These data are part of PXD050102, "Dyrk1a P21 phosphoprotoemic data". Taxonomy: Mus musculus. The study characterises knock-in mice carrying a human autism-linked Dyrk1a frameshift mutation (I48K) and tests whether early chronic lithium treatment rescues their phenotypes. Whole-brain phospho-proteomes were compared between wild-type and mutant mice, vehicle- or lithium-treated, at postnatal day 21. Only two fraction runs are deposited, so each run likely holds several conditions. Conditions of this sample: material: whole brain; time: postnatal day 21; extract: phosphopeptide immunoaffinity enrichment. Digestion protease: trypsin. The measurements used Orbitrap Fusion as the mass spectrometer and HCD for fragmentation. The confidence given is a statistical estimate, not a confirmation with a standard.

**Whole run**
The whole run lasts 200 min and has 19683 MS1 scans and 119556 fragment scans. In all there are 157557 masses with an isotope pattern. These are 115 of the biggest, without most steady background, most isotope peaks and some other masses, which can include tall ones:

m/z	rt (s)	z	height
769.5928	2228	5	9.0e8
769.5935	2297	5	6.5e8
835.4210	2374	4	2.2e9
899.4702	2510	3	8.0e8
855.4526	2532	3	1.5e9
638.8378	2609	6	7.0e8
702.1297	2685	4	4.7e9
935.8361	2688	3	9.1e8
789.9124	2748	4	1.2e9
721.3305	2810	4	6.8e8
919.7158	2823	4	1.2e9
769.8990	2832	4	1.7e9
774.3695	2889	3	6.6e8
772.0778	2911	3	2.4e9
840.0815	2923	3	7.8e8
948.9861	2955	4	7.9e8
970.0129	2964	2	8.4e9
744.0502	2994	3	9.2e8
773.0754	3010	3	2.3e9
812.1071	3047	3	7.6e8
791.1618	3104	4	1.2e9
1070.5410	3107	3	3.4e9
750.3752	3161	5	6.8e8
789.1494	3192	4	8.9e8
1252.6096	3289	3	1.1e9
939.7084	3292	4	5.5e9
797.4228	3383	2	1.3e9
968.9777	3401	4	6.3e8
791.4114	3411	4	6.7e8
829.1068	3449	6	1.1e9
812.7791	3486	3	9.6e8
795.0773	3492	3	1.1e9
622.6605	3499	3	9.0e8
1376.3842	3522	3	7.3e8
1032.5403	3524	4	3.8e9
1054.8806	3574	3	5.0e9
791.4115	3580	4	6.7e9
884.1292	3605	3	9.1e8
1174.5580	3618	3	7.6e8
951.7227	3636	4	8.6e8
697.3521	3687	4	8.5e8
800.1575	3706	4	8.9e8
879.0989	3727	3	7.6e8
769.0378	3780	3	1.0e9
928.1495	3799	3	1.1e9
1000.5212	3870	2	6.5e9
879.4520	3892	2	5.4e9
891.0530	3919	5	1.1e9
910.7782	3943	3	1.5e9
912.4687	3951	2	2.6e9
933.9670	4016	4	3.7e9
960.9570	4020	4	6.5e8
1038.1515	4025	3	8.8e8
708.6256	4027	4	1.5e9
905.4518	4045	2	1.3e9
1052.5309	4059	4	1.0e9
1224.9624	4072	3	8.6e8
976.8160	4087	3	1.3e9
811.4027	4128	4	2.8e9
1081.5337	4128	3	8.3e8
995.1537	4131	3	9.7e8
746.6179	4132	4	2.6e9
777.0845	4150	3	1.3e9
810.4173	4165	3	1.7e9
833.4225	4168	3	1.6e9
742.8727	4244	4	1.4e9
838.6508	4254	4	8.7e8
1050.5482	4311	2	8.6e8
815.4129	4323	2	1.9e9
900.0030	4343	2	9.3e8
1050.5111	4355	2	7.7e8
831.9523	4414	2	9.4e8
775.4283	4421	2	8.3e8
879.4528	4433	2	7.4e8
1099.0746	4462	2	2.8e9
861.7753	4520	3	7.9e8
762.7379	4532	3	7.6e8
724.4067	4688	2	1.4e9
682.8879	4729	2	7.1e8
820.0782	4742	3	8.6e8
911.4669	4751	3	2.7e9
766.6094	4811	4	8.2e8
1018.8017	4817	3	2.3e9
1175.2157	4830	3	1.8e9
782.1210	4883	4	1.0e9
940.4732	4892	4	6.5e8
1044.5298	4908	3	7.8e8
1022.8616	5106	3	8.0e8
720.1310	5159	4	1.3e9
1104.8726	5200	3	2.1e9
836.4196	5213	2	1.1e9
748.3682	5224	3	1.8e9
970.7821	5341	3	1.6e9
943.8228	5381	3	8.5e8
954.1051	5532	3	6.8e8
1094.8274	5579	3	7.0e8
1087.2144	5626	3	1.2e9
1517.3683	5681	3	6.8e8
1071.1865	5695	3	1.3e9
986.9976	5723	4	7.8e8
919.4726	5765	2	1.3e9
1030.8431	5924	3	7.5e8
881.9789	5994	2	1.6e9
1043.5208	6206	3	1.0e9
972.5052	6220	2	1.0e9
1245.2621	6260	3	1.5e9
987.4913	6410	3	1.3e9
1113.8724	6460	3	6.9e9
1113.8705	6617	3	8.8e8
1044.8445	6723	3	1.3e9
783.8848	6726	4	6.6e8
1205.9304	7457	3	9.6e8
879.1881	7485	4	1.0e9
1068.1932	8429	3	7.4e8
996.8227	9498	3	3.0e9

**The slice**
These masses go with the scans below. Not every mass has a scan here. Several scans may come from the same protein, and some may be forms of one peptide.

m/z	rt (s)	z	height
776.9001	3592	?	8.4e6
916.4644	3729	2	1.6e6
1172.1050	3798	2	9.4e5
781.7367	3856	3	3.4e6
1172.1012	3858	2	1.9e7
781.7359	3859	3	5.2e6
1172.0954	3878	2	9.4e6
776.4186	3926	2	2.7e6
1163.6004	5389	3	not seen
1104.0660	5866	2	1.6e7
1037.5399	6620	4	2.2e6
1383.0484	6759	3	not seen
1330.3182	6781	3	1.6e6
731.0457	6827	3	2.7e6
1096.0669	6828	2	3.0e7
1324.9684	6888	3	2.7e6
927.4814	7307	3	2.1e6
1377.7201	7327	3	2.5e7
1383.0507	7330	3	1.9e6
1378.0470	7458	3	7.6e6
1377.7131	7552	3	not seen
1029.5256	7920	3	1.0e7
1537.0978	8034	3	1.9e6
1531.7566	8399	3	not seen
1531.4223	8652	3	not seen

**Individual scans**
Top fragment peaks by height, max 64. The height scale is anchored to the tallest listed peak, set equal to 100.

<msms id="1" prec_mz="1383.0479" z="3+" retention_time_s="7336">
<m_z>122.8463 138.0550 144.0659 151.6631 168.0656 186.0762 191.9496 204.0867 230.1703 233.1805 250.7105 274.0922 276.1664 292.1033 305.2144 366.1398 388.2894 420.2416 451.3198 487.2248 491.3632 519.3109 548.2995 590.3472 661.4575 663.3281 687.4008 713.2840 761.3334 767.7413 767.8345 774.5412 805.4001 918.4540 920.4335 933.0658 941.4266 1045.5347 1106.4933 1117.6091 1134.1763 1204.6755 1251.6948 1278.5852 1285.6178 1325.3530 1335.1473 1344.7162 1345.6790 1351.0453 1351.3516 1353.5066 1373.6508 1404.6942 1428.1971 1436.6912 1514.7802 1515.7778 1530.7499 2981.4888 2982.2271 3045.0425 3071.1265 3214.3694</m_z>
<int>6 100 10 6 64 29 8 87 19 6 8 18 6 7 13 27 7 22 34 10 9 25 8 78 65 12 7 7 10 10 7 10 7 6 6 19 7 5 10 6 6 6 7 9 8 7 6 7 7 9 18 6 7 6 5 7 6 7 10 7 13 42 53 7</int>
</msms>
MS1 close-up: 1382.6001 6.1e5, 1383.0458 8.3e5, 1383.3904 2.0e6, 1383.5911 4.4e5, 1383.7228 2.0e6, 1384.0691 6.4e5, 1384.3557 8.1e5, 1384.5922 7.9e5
Matched peaks: tag ion 305.2144; b1 420.2416; y1 451.3198; b2 519.3109; b3 590.3472; y3 661.4575; b4 687.4008; y4 774.5412; y11^2+ 933.0658; y14^2+ 1117.6091
Proposed peptide: (+304.21)-DVAPPM(+15.99)EEEIVPGNDTTS(+79.97)PK(+304.21)ETETTLPIK(+304.21)
Conf.: fair, 70%
Alternatives: (+304.21)-DVAPPM(+15.99)EEEIVPGNDTT(+79.97)SPK(+304.21)ETETTLPIK(+304.21) (speculative, 10%); (+304.21)-DVAPPM(+15.99)EEEIVPGNDT(+79.97)TSPK(+304.21)ETETTLPIK(+304.21) (speculative, 10%)

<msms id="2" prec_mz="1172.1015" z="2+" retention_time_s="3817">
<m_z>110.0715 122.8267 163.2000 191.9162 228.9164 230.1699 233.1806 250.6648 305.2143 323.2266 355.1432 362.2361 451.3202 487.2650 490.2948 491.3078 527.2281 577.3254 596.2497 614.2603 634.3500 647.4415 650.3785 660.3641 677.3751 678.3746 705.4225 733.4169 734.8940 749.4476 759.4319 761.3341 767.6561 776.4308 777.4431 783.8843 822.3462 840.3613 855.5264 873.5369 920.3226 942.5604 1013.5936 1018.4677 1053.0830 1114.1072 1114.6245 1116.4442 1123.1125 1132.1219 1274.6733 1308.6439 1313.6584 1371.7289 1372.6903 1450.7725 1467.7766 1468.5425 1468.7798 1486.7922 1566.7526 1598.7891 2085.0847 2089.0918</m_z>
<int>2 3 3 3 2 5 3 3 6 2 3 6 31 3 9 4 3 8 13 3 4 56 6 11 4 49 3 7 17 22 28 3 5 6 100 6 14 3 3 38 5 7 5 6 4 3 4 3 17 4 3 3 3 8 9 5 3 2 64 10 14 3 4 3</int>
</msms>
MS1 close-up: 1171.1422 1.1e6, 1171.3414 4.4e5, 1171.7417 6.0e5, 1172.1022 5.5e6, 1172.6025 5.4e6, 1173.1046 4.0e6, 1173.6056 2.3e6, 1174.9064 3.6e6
Matched peaks: tag ion 305.2143; internal-PPC(+57.02) 355.1432; b1 362.2361; y1 451.3202; b2 490.2948; internal-PPC(+57.02)TA 527.2281; b3 577.3254; y3 647.4415; a4 650.3785; b4-H2O 660.3641; b4 678.3746; y11-H3PO4^2+ 734.8940; a5 749.4476; b5-H2O 759.4319; b5 777.4431; y11^2+ 783.8843; y5-H2O 855.5264; y5 873.5369; y6-H3PO4 942.5604; y7-H3PO4 1013.5936; prec-H3PO4^2+ 1123.1125; y9-H3PO4 1274.6733; y10-H3PO4 1371.7289; b11-H3PO4 1372.6903; y11-H3PO4 1468.7798; y11 1566.7526; b13-H3PO4 1598.7891
Proposed peptide: (+304.21)-GQSTVPPC(+57.02)TAS(+79.97)PEPVK(+304.21)
Conf.: firm, 99%

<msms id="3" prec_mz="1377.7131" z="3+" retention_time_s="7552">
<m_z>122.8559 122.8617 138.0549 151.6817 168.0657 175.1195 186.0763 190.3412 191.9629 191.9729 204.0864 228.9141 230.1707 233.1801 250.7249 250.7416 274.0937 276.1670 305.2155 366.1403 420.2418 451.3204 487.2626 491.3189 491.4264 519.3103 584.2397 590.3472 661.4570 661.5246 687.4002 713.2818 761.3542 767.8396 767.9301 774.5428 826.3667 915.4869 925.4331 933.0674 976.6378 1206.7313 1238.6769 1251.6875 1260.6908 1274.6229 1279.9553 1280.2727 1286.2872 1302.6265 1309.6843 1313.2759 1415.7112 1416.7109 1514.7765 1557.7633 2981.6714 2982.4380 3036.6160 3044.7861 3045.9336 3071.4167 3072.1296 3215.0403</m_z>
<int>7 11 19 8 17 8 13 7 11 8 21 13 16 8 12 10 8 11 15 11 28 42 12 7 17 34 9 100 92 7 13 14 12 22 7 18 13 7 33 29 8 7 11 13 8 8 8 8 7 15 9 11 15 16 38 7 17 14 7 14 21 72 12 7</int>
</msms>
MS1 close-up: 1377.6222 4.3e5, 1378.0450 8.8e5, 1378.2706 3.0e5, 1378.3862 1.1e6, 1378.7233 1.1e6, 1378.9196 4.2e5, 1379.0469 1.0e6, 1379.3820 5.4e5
Matched peaks: tag ion 305.2155; b1 420.2418; y1 451.3204; a2 491.3189; b2 519.3103; internal-PPMEE 584.2397; b3 590.3472; y3 661.4570; b4 687.4002; internal-PPMEEE 713.2818; y4 774.5428; b6 915.4869; y11^2+ 933.0674; y6 976.6378; y8 1206.7313; a9 1274.6229; b9 1302.6265; b10 1415.7112; b10 isotope 1416.7109; b11 1514.7765
Proposed peptide: (+304.21)-DVAPPMEEEIVPGNDTTS(+79.97)PK(+304.21)ETETTLPIK(+304.21)
Conf.: fair, 80%
Alternatives: (+304.21)-DVAPPMEEEIVPGNDT(+79.97)TSPK(+304.21)ETETTLPIK(+304.21) (speculative, 10%); (+304.21)-DVAPPMEEEIVPGNDTT(+79.97)SPK(+304.21)ETETTLPIK(+304.21) (speculative, 10%)

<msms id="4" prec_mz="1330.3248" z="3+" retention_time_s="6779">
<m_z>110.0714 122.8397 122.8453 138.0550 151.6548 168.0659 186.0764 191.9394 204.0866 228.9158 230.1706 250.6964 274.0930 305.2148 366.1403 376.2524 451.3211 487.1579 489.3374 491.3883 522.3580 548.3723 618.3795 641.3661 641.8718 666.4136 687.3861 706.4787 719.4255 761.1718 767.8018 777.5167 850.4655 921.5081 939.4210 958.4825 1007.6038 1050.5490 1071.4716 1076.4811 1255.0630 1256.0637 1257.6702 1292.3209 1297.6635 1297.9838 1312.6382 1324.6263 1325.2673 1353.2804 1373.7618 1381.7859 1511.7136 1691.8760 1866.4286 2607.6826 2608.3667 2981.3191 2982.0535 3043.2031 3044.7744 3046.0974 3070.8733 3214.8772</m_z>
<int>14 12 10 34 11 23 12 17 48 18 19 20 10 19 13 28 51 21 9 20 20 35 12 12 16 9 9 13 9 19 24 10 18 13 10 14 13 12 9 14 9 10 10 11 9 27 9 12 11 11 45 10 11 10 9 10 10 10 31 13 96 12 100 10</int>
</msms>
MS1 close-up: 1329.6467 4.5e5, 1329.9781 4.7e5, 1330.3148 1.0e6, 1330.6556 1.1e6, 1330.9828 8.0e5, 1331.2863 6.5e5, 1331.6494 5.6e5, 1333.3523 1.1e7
Matched peaks: immonium H 110.0714; tag ion 305.2148; b1 376.2524; y1 451.3211; b2 489.3374; y2 522.3580; b3 618.3795; y11^2+ 687.3861; y4 706.4787; b4 719.4255; y5 777.5167; b5 850.4655; b6 921.5081; b15-H3PO4^2+ 958.4825; y7 1007.6038; b7 1050.5490; prec-H3PO4^3+ 1297.6635; y11 1373.7618
Proposed peptide: (+304.21)-ALETMAEQTTDVVH(+15.99)S(+79.97)PSTDTTPGPDTEAALAK(+304.21)
Conf.: fair, 65%
Alternatives: (+304.21)-ALETM(+15.99)AEQTTDVVHS(+79.97)PSTDTTPGPDTEAALAK(+304.21) (speculative, 15%); none of these (speculative, 20%)

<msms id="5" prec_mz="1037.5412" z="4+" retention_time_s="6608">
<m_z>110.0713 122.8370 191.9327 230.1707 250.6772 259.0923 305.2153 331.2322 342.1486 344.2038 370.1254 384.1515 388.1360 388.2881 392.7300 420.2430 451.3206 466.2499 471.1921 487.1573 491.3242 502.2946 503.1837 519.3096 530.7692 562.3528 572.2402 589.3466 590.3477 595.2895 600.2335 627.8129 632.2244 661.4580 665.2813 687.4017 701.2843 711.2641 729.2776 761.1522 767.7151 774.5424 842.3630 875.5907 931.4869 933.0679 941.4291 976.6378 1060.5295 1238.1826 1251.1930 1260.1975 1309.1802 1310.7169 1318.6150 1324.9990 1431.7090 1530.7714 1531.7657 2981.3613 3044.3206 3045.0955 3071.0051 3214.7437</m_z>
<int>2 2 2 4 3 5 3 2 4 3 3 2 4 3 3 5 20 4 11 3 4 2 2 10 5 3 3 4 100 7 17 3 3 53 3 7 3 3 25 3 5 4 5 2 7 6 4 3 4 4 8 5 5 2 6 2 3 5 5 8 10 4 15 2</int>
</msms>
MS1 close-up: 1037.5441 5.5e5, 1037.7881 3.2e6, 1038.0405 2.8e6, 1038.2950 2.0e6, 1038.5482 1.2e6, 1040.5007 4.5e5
Matched peaks: internal-EE 259.0923; tag ion 305.2153; y3^2+ 331.2322; internal-PPM(+15.99) 342.1486; internal-EEE-H2O 370.1254; internal-PGND 384.1515; internal-EEE 388.1360; b1 420.2430; y1 451.3206; internal-PPM(+15.99)E 471.1921; internal-PM(+15.99)EE 503.1837; b2 519.3096; a3 562.3528; b3 590.3477; internal-PPM(+15.99)EE 600.2335; internal-PM(+15.99)EEE 632.2244; y3 661.4580; b4 687.4017; internal-PPM(+15.99)EEE 729.2776; y4 774.5424; y5 875.5907; b6 931.4869; y11^2+ 933.0679; y6 976.6378; b7 1060.5295; y18-H3PO4^2+ 1260.1975; y18^2+ 1309.1802; b9 1318.6150; b10 1431.7090; b11 1530.7714; b11 isotope 1531.7657
Proposed peptide: (+304.21)-DVAPPM(+15.99)EEEIVPGNDTTS(+79.97)PK(+304.21)ETETTLPIK(+304.21)
Conf.: fair, 75%
Alternatives: (+304.21)-DVAPPM(+15.99)EEEIVPGNDT(+79.97)TSPK(+304.21)ETETTLPIK(+304.21) (speculative, 10%); (+304.21)-DVAPPM(+15.99)EEEIVPGNDTT(+79.97)SPK(+304.21)ETETTLPIK(+304.21) (speculative, 10%)

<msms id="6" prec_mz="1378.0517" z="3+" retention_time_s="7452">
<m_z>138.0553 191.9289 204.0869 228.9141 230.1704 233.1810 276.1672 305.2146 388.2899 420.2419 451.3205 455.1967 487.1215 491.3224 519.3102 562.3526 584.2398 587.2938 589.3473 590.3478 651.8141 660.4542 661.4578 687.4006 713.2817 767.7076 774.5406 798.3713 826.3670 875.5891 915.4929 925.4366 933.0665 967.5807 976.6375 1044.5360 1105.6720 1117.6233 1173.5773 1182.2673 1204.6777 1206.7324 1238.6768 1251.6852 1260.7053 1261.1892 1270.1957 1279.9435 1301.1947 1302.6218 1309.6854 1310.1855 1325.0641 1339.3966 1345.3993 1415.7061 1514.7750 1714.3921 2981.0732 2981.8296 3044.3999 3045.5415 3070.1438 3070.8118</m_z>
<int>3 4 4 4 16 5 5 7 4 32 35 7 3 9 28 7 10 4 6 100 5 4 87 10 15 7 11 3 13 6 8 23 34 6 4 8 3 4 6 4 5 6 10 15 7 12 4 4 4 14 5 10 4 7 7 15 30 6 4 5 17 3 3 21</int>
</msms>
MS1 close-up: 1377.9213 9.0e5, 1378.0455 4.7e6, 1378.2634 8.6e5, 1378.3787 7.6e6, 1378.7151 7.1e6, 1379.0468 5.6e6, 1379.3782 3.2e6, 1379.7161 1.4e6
Matched peaks: tag ion 305.2146; b1 420.2419; y1 451.3205; internal-PPME 455.1967; b2 519.3102; a3 562.3526; internal-PPMEE 584.2398; b3 590.3478; y3 661.4578; b4 687.4006; internal-PPMEEE 713.2817; y4 774.5406; y5 875.5891; b6 915.4929; y11^2+ 933.0665; y12-H3PO4^2+ 967.5807; y6 976.6375; b7 1044.5360; y7 1105.6720; y14^2+ 1117.6233; b8 1173.5773; y8 1206.7324; b9 1302.6218; y18^2+ 1309.6854; y18^2+ isotope 1310.1855; b10 1415.7061; b11 1514.7750
Proposed peptide: (+304.21)-DVAPPMEEEIVPGN(+0.98)DTTS(+79.97)PK(+304.21)ETETTLPIK(+304.21)
Conf.: fair, 75%
Alternatives: (+304.21)-DVAPPMEEEIVPGNDTTS(+79.97)PK(+304.21)ETETTLPIK(+304.21) picked at isotope +1 (speculative, 15%)

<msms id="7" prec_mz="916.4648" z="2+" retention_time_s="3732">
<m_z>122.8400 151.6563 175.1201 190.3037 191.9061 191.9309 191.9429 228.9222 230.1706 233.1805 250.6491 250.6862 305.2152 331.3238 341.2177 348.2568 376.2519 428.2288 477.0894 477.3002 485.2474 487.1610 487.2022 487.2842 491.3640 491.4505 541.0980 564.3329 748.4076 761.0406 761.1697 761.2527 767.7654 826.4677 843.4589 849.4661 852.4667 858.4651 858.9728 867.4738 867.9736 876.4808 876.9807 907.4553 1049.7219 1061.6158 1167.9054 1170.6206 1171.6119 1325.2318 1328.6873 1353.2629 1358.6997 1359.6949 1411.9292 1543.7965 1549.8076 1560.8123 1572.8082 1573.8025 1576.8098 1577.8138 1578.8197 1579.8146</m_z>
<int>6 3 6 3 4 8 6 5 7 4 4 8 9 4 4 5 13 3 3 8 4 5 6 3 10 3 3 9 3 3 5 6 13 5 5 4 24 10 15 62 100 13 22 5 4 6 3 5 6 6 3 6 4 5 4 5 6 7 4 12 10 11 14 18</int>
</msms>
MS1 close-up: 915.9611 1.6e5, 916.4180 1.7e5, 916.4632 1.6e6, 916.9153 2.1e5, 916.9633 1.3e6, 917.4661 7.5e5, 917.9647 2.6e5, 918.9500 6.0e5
Matched peaks: y1 175.1201; tag ion 305.2152; a1 348.2568; b1 376.2519; y4-H3PO4 428.2288; b2 477.3002; y5-H3PO4 485.2474; b3 564.3329; b6 849.4661; prec-H3PO4^2+ 867.4738; prec-H3PO4^2+ isotope 867.9736; prec-H2O^2+ 907.4553; b8 1061.6158; y12-H3PO4 1170.6206; y14-H3PO4 1358.6997; y14-H3PO4 isotope 1359.6949
Proposed peptide: (+304.21)-ATSPSTLVSTGPSS(+79.97)R
Conf.: tentative, 45%
Alternatives: (+304.21)-ATSPSTLVSTGPS(+79.97)SR (tentative, 45%)

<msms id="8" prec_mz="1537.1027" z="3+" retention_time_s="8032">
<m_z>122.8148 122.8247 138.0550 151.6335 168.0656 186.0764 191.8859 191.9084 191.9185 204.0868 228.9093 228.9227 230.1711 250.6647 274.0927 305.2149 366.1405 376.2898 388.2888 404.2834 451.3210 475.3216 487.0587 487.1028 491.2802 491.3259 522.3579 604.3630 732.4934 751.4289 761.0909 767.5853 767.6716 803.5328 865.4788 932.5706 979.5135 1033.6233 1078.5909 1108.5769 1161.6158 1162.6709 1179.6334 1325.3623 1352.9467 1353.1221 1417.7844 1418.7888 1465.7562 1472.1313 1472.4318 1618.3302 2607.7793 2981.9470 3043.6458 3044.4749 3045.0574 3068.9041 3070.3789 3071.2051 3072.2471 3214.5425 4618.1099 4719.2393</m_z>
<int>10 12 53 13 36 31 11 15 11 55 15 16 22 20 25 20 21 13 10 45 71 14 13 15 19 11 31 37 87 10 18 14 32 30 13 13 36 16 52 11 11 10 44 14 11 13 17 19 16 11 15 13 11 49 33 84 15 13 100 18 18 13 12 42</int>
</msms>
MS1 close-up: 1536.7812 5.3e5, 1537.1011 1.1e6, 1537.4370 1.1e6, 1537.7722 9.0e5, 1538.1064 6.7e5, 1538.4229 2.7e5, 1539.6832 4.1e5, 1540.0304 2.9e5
Matched peaks: tag ion 305.2149; a1 376.2898; b1 404.2834; y1 451.3210; b2 475.3216; y2 522.3579; b3 604.3630; y4 732.4934; b4 751.4289; y5 803.5328; b5 865.4788; y6 932.5706; b6 979.5135; y7 1033.6233; b7 1078.5909; b8-H2O 1161.6158; y8 1162.6709; b8 1179.6334; y11 1417.7844; y11 isotope 1418.7888
Proposed peptide: (+304.21)-VAEFNNVTPLS(+79.97)EEEVTSVK(+304.21)DM(+15.99)S(+79.97)PSAETEAPLAK(+304.21) picked at isotope +1
Conf.: speculative, 35%
Alternatives: (+304.21)-VAEFNNVTPLSEEEVTS(+79.97)VK(+304.21)DM(+15.99)S(+79.97)PSAETEAPLAK(+304.21) picked at isotope +1 (speculative, 30%); (+304.21)-VAEFNNVTPLSEEEVT(+79.97)SVK(+304.21)DM(+15.99)S(+79.97)PSAETEAPLAK(+304.21) picked at isotope +1 (speculative, 15%); (+304.21)-VAEFNNVTPLS(+79.97)EEEVTS(+79.97)VK(+304.21)DM(+15.99)SPSAETEAPLAK(+304.21) picked at isotope +1 (speculative, 5%)

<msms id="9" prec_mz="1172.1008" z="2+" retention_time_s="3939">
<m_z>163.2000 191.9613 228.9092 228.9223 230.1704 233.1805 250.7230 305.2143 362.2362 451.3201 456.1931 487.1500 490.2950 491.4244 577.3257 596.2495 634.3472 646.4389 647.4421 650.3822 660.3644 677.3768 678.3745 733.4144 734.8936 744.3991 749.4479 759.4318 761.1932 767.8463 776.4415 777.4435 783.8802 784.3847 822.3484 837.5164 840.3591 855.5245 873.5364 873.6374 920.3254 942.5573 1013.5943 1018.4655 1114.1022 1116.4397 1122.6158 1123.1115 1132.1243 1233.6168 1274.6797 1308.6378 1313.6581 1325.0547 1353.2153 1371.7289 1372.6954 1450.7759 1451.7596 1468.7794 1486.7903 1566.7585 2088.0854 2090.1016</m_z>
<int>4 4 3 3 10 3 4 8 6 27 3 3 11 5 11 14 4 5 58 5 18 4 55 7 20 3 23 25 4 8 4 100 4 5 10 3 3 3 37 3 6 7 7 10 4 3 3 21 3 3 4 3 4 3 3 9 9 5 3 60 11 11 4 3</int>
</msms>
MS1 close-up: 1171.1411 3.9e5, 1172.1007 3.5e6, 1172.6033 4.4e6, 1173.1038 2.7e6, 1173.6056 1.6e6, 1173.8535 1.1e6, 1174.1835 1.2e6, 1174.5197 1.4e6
The same precursor as scan 2, but 2 min later. The peaks in common include scan 2's b3, b4, b5, y1, y3, y5, y11 and y11^2+.
Matched peaks: tag ion 305.2143; b1 362.2362; y1 451.3201; internal-PPC(+57.02)T 456.1931; b2 490.2950; b3 577.3257; y3 647.4421; a4 650.3822; b4-H2O 660.3644; b4 678.3745; y11-H3PO4^2+ 734.8936; a5 749.4479; b5-H2O 759.4318; b5 777.4435; y11^2+ 783.8802; y11^2+ isotope 784.3847; y5-H2O 855.5245; y5 873.5364; y6-H3PO4 942.5573; y7-H3PO4 1013.5943; prec-H3PO4^2+ 1123.1115; y9-H3PO4 1274.6797; y10-H3PO4 1371.7289; b11-H3PO4 1372.6954; y11-H3PO4 1468.7794; y11 1566.7585
Proposed peptide: (+304.21)-GQSTVPPC(+57.02)TAS(+79.97)PEPVK(+304.21)
Conf.: firm, 99%

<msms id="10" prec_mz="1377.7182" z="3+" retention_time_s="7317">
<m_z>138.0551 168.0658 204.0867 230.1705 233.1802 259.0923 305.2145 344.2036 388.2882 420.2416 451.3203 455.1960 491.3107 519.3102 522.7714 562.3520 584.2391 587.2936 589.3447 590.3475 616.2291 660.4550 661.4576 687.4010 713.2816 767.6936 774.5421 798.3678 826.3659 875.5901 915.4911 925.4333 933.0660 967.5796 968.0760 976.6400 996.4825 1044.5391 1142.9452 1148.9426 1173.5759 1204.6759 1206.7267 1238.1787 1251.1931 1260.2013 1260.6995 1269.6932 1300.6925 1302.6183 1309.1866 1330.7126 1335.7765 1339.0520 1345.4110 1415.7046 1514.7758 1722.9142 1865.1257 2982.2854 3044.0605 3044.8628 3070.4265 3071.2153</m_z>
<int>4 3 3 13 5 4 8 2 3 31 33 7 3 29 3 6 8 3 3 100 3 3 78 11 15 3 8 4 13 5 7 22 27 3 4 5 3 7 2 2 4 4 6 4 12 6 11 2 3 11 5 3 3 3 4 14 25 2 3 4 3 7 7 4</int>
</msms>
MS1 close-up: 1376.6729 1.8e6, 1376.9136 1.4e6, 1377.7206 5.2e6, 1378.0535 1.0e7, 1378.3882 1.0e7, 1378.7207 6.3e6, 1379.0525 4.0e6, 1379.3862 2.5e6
Matched peaks: internal-EE 259.0923; tag ion 305.2145; b1 420.2416; y1 451.3203; internal-PPME 455.1960; a2 491.3107; b2 519.3102; a3 562.3520; internal-PPMEE 584.2391; b3 590.3475; internal-PMEEE 616.2291; y3 661.4576; b4 687.4010; internal-PPMEEE 713.2816; y4 774.5421; y5 875.5901; b6 915.4911; y11^2+ 933.0660; y12-H3PO4^2+ 967.5796; y12-H3PO4^2+ isotope 968.0760; y6 976.6400; b7 1044.5391; b8 1173.5759; y8 1206.7267; y18-H3PO4^2+ 1260.2013; y18-H3PO4^2+ isotope 1260.6995; b9 1302.6183; y18^2+ 1309.1866; y9 1335.7765; b10 1415.7046; b11 1514.7758; y11 1865.1257
Proposed peptide: (+304.21)-DVAPPMEEEIVPGNDTTS(+79.97)PK(+304.21)ETETTLPIK(+304.21)
Conf.: firm, 98%

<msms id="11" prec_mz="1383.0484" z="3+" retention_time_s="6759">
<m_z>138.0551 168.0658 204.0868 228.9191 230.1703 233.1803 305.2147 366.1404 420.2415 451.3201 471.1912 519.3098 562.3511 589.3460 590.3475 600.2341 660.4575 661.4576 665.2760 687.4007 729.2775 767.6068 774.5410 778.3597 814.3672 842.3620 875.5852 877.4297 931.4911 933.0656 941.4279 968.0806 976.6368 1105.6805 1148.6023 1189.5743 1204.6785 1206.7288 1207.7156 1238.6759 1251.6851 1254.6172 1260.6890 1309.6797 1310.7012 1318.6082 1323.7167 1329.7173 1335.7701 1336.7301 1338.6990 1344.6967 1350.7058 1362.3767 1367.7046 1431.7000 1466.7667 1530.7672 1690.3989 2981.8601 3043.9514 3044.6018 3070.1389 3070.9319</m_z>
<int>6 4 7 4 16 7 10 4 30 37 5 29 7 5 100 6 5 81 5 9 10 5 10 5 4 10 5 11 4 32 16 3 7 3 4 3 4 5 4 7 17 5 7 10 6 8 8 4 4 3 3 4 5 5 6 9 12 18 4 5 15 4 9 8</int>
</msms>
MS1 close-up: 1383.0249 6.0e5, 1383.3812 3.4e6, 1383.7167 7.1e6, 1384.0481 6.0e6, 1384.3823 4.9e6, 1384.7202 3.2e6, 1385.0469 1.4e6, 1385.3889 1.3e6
Relative to scan 10, the neutral mass is about 15.99 Da heavier. The peaks in common include that scan's y1, y3, y4, y5, y6, y8, y9 and y11^2+. Shifted by that mass: that scan's b6 to 931.4911, b8 to 1189.5743, b9 to 1318.6082, b10 to 1431.7000, b11 to 1530.7672.
Matched peaks: tag ion 305.2147; b1 420.2415; y1 451.3201; internal-PPM(+15.99)E 471.1912; b2 519.3098; a3 562.3511; b3 590.3475; internal-PPM(+15.99)EE 600.2341; y3 661.4576; b4 687.4007; internal-PPM(+15.99)EEE 729.2775; y4 774.5410; y5 875.5852; b6 931.4911; y11^2+ 933.0656; y6 976.6368; y7 1105.6805; b8 1189.5743; y8 1206.7288; b9-CH4SO 1254.6172; b9 1318.6082; y9 1335.7701; b10-CH4SO 1367.7046; b10 1431.7000; b11-CH4SO 1466.7667; b11 1530.7672
Proposed peptide: (+304.21)-DVAPPM(+15.99)EEEIVPGNDTTS(+79.97)PK(+304.21)ETETTLPIK(+304.21)
Conf.: fair, 80%
Alternatives: (+304.21)-DVAPPM(+15.99)EEEIVPGNDT(+79.97)TSPK(+304.21)ETETTLPIK(+304.21) (speculative, 10%); (+304.21)-DVAPPM(+15.99)EEEIVPGNDTT(+79.97)SPK(+304.21)ETETTLPIK(+304.21) (speculative, 5%)

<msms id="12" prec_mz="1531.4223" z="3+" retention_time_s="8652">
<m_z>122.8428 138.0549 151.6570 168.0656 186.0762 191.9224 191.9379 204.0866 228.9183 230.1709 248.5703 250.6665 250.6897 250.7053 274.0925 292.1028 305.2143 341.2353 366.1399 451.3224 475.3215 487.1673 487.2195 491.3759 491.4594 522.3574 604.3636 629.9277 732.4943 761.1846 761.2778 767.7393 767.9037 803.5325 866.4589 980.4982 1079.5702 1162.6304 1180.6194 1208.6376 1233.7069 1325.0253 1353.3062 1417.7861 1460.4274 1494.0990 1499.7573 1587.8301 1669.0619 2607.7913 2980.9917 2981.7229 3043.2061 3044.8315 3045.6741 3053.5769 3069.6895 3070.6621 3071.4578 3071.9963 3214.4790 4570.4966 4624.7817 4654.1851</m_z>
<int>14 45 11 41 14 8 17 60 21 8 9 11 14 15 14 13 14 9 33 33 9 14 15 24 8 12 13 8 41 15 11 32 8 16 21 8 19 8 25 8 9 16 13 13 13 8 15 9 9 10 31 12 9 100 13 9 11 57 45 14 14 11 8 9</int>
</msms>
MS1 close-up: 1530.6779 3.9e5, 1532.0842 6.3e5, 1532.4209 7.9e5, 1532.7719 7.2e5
Matched peaks: tag ion 305.2143; y1 451.3224; b2 475.3215; y2 522.3574; b3 604.3636; y4 732.4943; y5 803.5325; y9 1233.7069; y11 1417.7861; b12-H3PO4 1587.8301
Proposed peptide: (+304.21)-VAEFNNVT(+79.97)PLSEEEVTSVK(+304.21)DMS(+79.97)PSAETEAPLAK(+304.21)
Conf.: tentative, 60%
Alternatives: (+304.21)-VAEFNNVT(+79.97)PLSEEEVTS(+79.97)VK(+304.21)DMSPSAETEAPLAK(+304.21) (speculative, 10%); none of these (speculative, 30%)

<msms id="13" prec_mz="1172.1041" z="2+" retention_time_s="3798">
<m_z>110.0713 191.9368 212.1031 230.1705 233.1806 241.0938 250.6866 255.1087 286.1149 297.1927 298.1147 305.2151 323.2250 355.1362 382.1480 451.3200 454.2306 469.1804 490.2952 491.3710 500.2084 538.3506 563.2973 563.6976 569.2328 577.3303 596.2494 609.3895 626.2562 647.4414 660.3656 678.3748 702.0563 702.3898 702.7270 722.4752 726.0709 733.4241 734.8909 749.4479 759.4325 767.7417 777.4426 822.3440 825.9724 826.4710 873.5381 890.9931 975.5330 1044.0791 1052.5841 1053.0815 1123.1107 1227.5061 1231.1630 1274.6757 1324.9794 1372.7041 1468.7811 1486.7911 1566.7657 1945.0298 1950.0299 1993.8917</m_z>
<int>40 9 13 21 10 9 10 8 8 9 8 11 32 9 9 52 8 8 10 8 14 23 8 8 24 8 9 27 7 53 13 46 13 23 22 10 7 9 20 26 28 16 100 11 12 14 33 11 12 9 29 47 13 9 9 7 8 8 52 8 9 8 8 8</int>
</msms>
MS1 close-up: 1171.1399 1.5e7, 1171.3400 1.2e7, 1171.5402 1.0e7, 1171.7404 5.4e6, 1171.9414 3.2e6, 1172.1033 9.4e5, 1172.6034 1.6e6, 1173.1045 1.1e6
Same precursor as scan 2 and at about the same time. Recurring here: scan 2's b2, b3, b4, b5, y1, y3, y5 and y11.
Matched peaks: tag ion 305.2151; y1 451.3200; b2 490.2952; b3 577.3303; y3 647.4414; b4-H2O 660.3656; b4 678.3748; y11-H3PO4^2+ 734.8909; a5 749.4479; b5-H2O 759.4325; b5 777.4426; y5 873.5381; prec-H3PO4^2+ 1123.1107; y9-H3PO4 1274.6757; y11-H3PO4 1468.7811; y11 1566.7657
Proposed peptide: (+304.21)-GQSTVPPC(+57.02)TAS(+79.97)PEPVK(+304.21)
Conf.: good, 90%
Alternatives: (+304.21)-GQSTVPPC(+57.02)T(+79.97)ASPEPVK(+304.21) (speculative, 10%)

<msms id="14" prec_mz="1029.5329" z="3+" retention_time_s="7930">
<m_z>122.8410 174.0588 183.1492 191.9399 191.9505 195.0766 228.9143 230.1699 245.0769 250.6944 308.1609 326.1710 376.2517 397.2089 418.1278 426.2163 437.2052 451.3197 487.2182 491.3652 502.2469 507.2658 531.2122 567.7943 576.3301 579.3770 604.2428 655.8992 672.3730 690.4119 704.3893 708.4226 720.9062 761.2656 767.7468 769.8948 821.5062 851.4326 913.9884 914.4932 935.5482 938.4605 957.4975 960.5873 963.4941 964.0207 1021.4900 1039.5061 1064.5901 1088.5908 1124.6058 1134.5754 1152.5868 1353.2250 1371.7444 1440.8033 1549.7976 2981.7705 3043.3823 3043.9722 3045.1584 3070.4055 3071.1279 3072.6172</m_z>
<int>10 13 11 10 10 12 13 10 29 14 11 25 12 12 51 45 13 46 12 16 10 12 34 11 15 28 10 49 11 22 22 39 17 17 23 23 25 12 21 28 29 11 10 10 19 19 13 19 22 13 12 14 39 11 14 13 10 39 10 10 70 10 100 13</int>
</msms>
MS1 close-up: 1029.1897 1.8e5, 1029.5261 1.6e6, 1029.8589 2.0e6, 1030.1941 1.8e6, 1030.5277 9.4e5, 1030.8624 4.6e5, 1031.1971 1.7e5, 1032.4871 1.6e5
Matched peaks: internal-PID 326.1710; b1 376.2517; internal-PIDA 397.2089; y1 451.3197; b3 576.3301; y2 579.3770; y9-H3PO4^2+ 672.3730; y3-H2O 690.4119; b4 704.3893; y3 708.4226; y10-H3PO4^2+ 720.9062; y10^2+ 769.8948; y4 821.5062; b5 851.4326; y5 935.5482; b6 938.4605; b7-H2O 1021.4900; b7 1039.5061; y6 1064.5901; b8-CH4SO 1088.5908; b8-H2O 1134.5754; b8 1152.5868; y10-H3PO4 1440.8033
Proposed peptide: (+304.21)-AAEQM(+15.99)STLPIDAPS(+79.97)PLENLEQK(+304.21)
Conf.: firm, 99%

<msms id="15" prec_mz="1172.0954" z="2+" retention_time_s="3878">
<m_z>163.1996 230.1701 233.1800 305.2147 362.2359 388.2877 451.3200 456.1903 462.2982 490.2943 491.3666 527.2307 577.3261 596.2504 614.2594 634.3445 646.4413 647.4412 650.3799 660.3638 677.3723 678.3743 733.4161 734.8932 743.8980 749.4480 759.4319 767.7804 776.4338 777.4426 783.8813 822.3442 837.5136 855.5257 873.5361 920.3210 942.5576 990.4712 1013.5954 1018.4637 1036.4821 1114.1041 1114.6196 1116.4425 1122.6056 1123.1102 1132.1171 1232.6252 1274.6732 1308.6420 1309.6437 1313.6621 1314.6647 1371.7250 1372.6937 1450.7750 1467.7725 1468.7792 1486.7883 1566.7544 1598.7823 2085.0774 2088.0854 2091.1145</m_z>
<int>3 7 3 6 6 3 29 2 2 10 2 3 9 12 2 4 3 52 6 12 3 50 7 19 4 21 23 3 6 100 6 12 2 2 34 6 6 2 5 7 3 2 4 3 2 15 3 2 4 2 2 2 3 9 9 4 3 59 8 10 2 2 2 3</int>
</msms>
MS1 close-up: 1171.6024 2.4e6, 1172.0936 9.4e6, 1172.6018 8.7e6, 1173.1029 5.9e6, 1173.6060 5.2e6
The same precursor as scan 9. Shared peaks include that scan's b3, b4, b5, y1, y3, y5, y11 and y11^2+.
Matched peaks: tag ion 305.2147; b1 362.2359; y1 451.3200; internal-PPC(+57.02)T 456.1903; a2 462.2982; b2 490.2943; internal-PPC(+57.02)TA 527.2307; b3 577.3261; y3 647.4412; a4 650.3799; b4-H2O 660.3638; b4 678.3743; y11-H3PO4^2+ 734.8932; a5 749.4480; b5-H2O 759.4319; b5 777.4426; y11^2+ 783.8813; y5-H2O 855.5257; y5 873.5361; y6-H3PO4 942.5576; y7-H3PO4 1013.5954; prec-H3PO4^2+ 1123.1102; b9 1232.6252; y9-H3PO4 1274.6732; y10-H3PO4 1371.7250; b11-H3PO4 1372.6937; y11-H3PO4 1468.7792; y11 1566.7544; b13-H3PO4 1598.7823
Proposed peptide: (+304.21)-GQSTVPPC(+57.02)TAS(+79.97)PEPVK(+304.21)
Conf.: firm, 99%

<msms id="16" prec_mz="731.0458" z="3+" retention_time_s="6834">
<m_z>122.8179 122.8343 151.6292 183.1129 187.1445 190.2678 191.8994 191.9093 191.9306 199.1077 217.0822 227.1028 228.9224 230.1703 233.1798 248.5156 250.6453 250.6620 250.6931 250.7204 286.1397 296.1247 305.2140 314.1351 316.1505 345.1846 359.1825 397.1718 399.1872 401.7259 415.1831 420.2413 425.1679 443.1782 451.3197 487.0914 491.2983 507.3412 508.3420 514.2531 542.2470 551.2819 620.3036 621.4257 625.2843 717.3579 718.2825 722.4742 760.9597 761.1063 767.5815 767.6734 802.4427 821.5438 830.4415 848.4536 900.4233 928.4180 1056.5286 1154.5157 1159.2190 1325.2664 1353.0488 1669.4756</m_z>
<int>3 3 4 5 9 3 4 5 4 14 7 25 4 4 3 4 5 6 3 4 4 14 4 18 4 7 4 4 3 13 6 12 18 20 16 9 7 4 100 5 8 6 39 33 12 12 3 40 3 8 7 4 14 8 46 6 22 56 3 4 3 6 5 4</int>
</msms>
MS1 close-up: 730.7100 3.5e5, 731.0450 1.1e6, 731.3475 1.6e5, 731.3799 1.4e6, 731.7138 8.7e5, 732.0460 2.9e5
Matched peaks: internal-PE-CO 199.1077; internal-ES 217.0822; internal-PE 227.1028; internal-PES-H2O 296.1247; tag ion 305.2140; internal-PES 314.1351; internal-SEV 316.1505; b1 420.2413; internal-PESE 443.1782; y1 451.3197; y2 508.3420; internal-PESEV 542.2470; b2 551.2819; b3-H3PO4 620.3036; y3 621.4257; b4-H3PO4 717.3579; b3 718.2825; y4 722.4742; y5 821.5438; b5-H3PO4 830.4415; a5 900.4233; b5 928.4180; b7-H3PO4 1056.5286; b7 1154.5157
Proposed peptide: (+304.21)-DMS(+79.97)PLPESEVTLGK(+304.21)
Conf.: firm, 99%

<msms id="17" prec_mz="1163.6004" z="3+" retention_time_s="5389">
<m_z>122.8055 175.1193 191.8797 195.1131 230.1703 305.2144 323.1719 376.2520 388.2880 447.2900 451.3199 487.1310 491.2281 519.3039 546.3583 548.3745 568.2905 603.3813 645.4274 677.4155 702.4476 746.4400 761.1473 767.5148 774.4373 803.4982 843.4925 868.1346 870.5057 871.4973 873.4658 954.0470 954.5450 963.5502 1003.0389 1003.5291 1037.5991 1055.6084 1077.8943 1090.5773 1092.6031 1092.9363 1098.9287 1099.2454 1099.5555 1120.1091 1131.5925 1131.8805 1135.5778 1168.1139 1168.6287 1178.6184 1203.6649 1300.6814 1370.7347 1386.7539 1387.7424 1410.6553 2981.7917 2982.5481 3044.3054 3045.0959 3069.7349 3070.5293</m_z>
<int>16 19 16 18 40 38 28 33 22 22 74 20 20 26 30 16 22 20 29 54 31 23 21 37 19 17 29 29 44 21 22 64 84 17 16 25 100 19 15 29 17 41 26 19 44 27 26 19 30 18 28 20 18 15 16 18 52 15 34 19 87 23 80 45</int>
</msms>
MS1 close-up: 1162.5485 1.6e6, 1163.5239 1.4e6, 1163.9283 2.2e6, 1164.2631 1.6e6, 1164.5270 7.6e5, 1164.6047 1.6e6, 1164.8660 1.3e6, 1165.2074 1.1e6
Matched peaks: tag ion 305.2144; b1 376.2520; b2 447.2900; y1 451.3199; y7-H3PO4^2+ 519.3039; b3 546.3583; y7^2+ 568.2905; b4 603.3813; y3 677.4155; b5 702.4476; y4-H3PO4 746.4400; b6 803.4982; y5-H3PO4 843.4925; internal-PPNK(+304.21)E 870.5057; y12-H3PO4^2+ 954.0470; y12-H3PO4^2+ isotope 954.5450; y12^2+ 1003.0389; y7-H3PO4 1037.5991; y7 1135.5778; b12-H3PO4 1386.7539
Proposed peptide: (+304.21)-AAVGVTGNDITT(+79.97)PPNK(+304.21)EPPPS(+79.97)PEK(+304.21)
Conf.: fair, 75%
Alternatives: (+304.21)-AAVGVTGNDIT(+79.97)TPPNK(+304.21)EPPPS(+79.97)PEK(+304.21) (speculative, 15%)

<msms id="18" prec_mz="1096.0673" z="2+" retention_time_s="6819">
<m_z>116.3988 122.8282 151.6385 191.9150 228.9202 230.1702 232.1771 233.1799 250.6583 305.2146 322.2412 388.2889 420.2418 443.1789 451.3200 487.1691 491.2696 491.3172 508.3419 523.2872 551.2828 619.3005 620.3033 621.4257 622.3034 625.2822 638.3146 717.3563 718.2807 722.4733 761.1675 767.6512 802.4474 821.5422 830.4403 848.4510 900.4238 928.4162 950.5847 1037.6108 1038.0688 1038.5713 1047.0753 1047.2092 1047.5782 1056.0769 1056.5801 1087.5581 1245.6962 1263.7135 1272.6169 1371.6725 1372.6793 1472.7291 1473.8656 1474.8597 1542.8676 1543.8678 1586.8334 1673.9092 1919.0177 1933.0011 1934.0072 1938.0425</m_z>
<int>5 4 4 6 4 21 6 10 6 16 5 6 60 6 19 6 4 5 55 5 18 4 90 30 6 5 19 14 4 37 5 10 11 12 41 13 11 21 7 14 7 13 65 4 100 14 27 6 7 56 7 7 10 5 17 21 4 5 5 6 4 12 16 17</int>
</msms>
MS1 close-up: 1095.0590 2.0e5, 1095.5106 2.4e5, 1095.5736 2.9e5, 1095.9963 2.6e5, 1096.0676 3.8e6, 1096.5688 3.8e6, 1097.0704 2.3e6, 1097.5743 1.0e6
Same neutral mass as scan 16, at another charge and at about the same time. The peaks in common include scan 16's b2, b3, b5, y1, y2, y3, y4 and y5.
Matched peaks: tag ion 305.2146; b1 420.2418; internal-PESE 443.1789; y1 451.3200; y2-NH3 491.3172; y2 508.3419; a2 523.2872; b2 551.2828; b3-H3PO4 620.3033; y3 621.4257; b4-H3PO4 717.3563; b3 718.2807; y4 722.4733; y5 821.5422; b5-H3PO4 830.4403; a5 900.4238; b5 928.4162; y6 950.5847; y7 1037.6108; prec-H3PO4^2+ 1047.0753; prec-H3PO4^2+ isotope 1047.5782; prec-NH3^2+ 1087.5581; y9-H2O 1245.6962; y9 1263.7135; b9-H3PO4 1272.6169; b10-H3PO4 1371.6725; b10-H3PO4 isotope 1372.6793; b11-H3PO4 1472.7291; y12-H3PO4 1542.8676; y12-H3PO4 isotope 1543.8678; y13-H3PO4 1673.9092
Proposed peptide: (+304.21)-DMS(+79.97)PLPESEVTLGK(+304.21)
Conf.: firm, 99%

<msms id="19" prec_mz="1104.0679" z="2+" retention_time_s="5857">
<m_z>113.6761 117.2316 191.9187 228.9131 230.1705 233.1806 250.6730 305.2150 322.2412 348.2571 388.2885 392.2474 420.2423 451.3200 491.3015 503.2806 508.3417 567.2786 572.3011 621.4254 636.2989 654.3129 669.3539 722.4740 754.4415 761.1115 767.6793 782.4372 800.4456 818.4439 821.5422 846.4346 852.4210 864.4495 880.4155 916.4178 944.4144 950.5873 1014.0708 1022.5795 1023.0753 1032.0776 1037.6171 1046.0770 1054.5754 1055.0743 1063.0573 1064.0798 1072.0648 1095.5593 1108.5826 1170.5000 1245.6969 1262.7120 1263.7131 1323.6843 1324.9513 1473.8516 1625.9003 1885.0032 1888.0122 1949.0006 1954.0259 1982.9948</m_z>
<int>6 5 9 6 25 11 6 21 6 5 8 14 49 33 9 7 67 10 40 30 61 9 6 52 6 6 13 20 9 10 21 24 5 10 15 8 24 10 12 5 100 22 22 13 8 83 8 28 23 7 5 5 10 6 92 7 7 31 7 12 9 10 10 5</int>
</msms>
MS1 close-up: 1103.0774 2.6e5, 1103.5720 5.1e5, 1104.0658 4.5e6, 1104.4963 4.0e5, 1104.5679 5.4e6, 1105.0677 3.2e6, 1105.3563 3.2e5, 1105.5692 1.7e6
Relative to scan 18, the neutral mass is about 16.00 Da heavier. Shared peaks include scan 18's y1, y2, y3, y4, y5, y6, y7 and y9. Moved by the same mass: that scan's b2 to 567.2786, b5 to 944.4144.
Matched peaks: tag ion 305.2150; a1 392.2474; b1 420.2423; y1 451.3200; b2-CH4SO 503.2806; y2 508.3417; b2 567.2786; y3 621.4254; b3-H3PO4 636.2989; y4 722.4740; y5 821.5422; b5-H3PO4 846.4346; b5-CH4SO 880.4155; a5 916.4178; b5 944.4144; y6 950.5873; y7 1037.6171; prec-H3PO4^2+ 1055.0743; prec-CH4SO^2+ 1072.0648; prec-NH3^2+ 1095.5593; b7 1170.5000; y9-H2O 1245.6969; y9 1263.7131; y11 1473.8516
Proposed peptide: (+304.21)-DM(+15.99)S(+79.97)PLPESEVTLGK(+304.21)
Conf.: firm, 99%

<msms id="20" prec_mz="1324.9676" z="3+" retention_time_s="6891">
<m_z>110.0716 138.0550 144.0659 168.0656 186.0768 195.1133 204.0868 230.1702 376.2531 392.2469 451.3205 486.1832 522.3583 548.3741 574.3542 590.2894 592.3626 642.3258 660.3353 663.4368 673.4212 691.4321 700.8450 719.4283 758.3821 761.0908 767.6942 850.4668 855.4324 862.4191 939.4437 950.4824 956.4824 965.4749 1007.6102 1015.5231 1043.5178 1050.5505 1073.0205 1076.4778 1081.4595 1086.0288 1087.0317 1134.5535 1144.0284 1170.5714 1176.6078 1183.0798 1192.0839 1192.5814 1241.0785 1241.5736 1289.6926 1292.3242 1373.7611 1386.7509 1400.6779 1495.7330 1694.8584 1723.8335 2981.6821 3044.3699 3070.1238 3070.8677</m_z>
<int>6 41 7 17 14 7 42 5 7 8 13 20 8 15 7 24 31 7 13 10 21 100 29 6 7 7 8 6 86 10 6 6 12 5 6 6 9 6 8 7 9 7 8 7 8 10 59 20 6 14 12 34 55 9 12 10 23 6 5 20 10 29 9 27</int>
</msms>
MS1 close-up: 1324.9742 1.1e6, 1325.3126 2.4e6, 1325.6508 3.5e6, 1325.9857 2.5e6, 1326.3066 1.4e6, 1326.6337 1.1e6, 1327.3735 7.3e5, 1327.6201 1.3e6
Matched peaks: immonium H 110.0716; b1 376.2531; y1 451.3205; y2 522.3583; a4 691.4321; b4 719.4283; b5 850.4668; b15-H3PO4^2+ 950.4824; y7 1007.6102; b7 1050.5505; prec-H3PO4^3+ 1292.3242; y11 1373.7611; b11 1495.7330
Proposed peptide: (+304.21)-ALETMAEQTTDVVHS(+79.97)PSTDTTPGPDTEAALAK(+304.21)
Conf.: fair, 80%
Alternatives: none of these (speculative, 20%)

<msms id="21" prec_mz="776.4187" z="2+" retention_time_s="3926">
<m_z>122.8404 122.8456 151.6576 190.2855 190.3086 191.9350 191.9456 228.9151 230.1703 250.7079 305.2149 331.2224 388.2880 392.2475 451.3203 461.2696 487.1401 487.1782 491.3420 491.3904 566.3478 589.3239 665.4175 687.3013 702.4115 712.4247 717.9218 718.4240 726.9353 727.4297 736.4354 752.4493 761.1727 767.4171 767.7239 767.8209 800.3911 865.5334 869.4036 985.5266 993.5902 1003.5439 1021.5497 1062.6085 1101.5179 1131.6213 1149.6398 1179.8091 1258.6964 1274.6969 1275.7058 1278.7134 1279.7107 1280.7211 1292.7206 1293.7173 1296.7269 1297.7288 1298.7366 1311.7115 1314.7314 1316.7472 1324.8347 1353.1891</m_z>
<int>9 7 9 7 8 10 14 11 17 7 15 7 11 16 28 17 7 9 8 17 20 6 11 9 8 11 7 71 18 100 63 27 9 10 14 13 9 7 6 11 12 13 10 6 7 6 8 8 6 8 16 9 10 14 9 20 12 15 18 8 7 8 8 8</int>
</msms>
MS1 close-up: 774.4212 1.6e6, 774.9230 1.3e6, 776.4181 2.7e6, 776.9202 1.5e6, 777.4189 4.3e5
Matched peaks: tag ion 305.2149; b1 392.2475; y1 451.3203; b2-H3PO4 461.2696; y2 566.3478; b4-H3PO4 589.3239; y3 665.4175; b4 687.3013; b5-H3PO4 702.4115; prec-H3PO4^2+ 727.4297; y4 752.4493; prec-H2O^2+ 767.4171; b5 800.3911; y5 865.5334; b6-H2O 869.4036; y7 993.5902; b8-H3PO4 1003.5439; y8-H3PO4 1062.6085; b8 1101.5179
Proposed peptide: (+304.21)-SS(+79.97)GALSVDK(+304.21)
Conf.: firm, 99%

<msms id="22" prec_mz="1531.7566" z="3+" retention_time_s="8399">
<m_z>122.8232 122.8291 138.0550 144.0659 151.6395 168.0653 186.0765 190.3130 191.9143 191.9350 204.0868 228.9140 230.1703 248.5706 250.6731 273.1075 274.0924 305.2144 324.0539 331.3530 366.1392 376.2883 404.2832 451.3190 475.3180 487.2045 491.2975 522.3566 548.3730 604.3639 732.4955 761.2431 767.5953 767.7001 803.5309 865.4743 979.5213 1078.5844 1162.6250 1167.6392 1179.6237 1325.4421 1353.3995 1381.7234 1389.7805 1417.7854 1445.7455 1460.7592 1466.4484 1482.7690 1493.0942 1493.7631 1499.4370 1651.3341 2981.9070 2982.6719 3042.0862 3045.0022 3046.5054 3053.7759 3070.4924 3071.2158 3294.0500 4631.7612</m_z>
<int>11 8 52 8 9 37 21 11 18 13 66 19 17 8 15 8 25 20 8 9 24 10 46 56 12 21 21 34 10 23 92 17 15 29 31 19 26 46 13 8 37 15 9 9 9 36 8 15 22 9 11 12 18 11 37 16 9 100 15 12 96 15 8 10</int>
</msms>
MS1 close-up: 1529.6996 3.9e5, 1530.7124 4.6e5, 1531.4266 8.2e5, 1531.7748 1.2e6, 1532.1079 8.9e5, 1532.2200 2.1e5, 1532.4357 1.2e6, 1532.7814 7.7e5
Matched peaks: tag ion 305.2144; a1 376.2883; b1 404.2832; y1 451.3190; b2 475.3180; internal-EEEV 487.2045; y2 522.3566; b3 604.3639; y4 732.4955; y5 803.5309; b5 865.4743; b6 979.5213; b7 1078.5844; b8 1179.6237; b19^2+ 1381.7234; b10 1389.7805; y11 1417.7854
Proposed peptide: (+304.21)-VAEFNNVTPLSEEEVTS(+79.97)VK(+304.21)DMS(+79.97)PSAETEAPLAK(+304.21) picked at isotope +1
Conf.: speculative, 35%
Alternatives: (+304.21)-VAEFNNVTPLS(+79.97)EEEVTSVK(+304.21)DMS(+79.97)PSAETEAPLAK(+304.21) picked at isotope +1 (speculative, 30%); (+304.21)-VAEFNNVTPLSEEEVT(+79.97)SVK(+304.21)DMS(+79.97)PSAETEAPLAK(+304.21) picked at isotope +1 (speculative, 20%); none of these (speculative, 15%)

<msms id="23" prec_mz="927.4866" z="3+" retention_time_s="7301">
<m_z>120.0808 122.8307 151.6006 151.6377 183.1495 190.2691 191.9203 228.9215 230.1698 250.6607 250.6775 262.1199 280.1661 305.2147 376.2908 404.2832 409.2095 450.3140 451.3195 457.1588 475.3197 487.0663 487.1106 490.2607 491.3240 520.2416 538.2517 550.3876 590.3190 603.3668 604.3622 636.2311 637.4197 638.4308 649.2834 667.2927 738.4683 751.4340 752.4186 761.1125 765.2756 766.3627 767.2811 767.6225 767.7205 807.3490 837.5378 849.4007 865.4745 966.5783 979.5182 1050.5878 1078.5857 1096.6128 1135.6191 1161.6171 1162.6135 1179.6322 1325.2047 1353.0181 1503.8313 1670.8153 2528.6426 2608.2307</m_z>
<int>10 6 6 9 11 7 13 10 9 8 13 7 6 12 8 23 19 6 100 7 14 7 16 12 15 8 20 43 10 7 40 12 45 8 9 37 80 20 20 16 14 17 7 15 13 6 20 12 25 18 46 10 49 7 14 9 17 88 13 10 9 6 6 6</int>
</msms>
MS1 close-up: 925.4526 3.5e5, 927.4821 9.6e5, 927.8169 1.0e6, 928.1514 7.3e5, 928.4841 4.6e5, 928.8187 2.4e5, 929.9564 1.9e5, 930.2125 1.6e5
Matched peaks: immonium F 120.0808; internal-FN 262.1199; tag ion 305.2147; a1 376.2908; b1 404.2832; y1 451.3195; b2 475.3197; y2 550.3876; b3 604.3622; internal-PLS(+79.97)EE 636.2311; y3 637.4197; y4 738.4683; b4 751.4340; y11-H3PO4^2+ 752.4186; internal-PLS(+79.97)EEE 765.2756; y5 837.5378; b5 865.4745; y6 966.5783; b6 979.5182; a7 1050.5878; b7 1078.5857; b8-H2O 1161.6171; b8-NH3 1162.6135; b8 1179.6322; y11-H3PO4 1503.8313
Proposed peptide: (+304.21)-VAEFNNVTPLS(+79.97)EEEVTSVK(+304.21)
Conf.: firm, 99%

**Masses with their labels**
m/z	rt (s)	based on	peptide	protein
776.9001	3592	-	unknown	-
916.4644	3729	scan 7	(+304.21)-ATSPSTLVSTGPSS(+79.97)R (site uncertain)	Map4
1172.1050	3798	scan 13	(+304.21)-GQSTVPPC(+57.02)TAS(+79.97)PEPVK(+304.21) (site uncertain)	Map4
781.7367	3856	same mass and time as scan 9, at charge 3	(+304.21)-GQSTVPPC(+57.02)TAS(+79.97)PEPVK(+304.21)	Map4
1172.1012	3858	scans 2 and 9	(+304.21)-GQSTVPPC(+57.02)TAS(+79.97)PEPVK(+304.21)	Map4
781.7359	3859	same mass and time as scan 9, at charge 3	(+304.21)-GQSTVPPC(+57.02)TAS(+79.97)PEPVK(+304.21)	Map4
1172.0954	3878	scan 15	(+304.21)-GQSTVPPC(+57.02)TAS(+79.97)PEPVK(+304.21)	Map4
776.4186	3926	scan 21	(+304.21)-SS(+79.97)GALSVDK(+304.21)	Map4
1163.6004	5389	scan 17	(+304.21)-AAVGVTGNDITT(+79.97)PPNK(+304.21)EPPPS(+79.97)PEK(+304.21) (site uncertain)	Map4
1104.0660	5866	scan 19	(+304.21)-DM(+15.99)S(+79.97)PLPESEVTLGK(+304.21)	Map4
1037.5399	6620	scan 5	(+304.21)-DVAPPM(+15.99)EEEIVPGNDTTS(+79.97)PK(+304.21)ETETTLPIK(+304.21) (site uncertain)	Map4
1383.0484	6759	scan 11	(+304.21)-DVAPPM(+15.99)EEEIVPGNDTTS(+79.97)PK(+304.21)ETETTLPIK(+304.21) (site uncertain)	Map4
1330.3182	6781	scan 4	(+304.21)-ALETMAEQTTDVVH(+15.99)S(+79.97)PSTDTTPGPDTEAALAK(+304.21) (uncertain)	Map4, if the peptide is right
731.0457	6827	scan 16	(+304.21)-DMS(+79.97)PLPESEVTLGK(+304.21)	Map4
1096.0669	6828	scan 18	(+304.21)-DMS(+79.97)PLPESEVTLGK(+304.21)	Map4
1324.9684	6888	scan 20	(+304.21)-ALETMAEQTTDVVHS(+79.97)PSTDTTPGPDTEAALAK(+304.21) (uncertain)	Map4, if the peptide is right
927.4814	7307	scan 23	(+304.21)-VAEFNNVTPLS(+79.97)EEEVTSVK(+304.21)	Map4
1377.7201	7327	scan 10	(+304.21)-DVAPPMEEEIVPGNDTTS(+79.97)PK(+304.21)ETETTLPIK(+304.21)	Map4
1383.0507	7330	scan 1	(+304.21)-DVAPPM(+15.99)EEEIVPGNDTTS(+79.97)PK(+304.21)ETETTLPIK(+304.21) (site uncertain)	Map4
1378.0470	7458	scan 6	(+304.21)-DVAPPMEEEIVPGN(+0.98)DTTS(+79.97)PK(+304.21)ETETTLPIK(+304.21) (uncertain)	Map4
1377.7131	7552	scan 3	(+304.21)-DVAPPMEEEIVPGNDTTS(+79.97)PK(+304.21)ETETTLPIK(+304.21) (site uncertain)	Map4
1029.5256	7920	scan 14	(+304.21)-AAEQM(+15.99)STLPIDAPS(+79.97)PLENLEQK(+304.21)	Map4
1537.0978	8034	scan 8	(+304.21)-VAEFNNVTPLS(+79.97)EEEVTSVK(+304.21)DM(+15.99)S(+79.97)PSAETEAPLAK(+304.21) picked at isotope +1 (site uncertain)	Map4
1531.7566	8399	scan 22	(+304.21)-VAEFNNVTPLSEEEVTS(+79.97)VK(+304.21)DMS(+79.97)PSAETEAPLAK(+304.21) picked at isotope +1 (site uncertain)	Map4
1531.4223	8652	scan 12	(+304.21)-VAEFNNVT(+79.97)PLSEEEVTSVK(+304.21)DMS(+79.97)PSAETEAPLAK(+304.21) (uncertain)	Map4, if the peptide is right

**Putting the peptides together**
- Scans 1, 2, 3, 5, 6, 7, 8, 9, 10, 11, 13, 14, 15, 16, 17, 18, 19, 21, 22 and 23: 9 peptides of Microtubule-associated protein 4 (Map4, P27546). These scans cover residues 328-356, 473-486, 496-528, 588-625, 647-670, 783-797 and 871-879 of its 1125 residues. Scans 4, 12 and 20 may belong here too.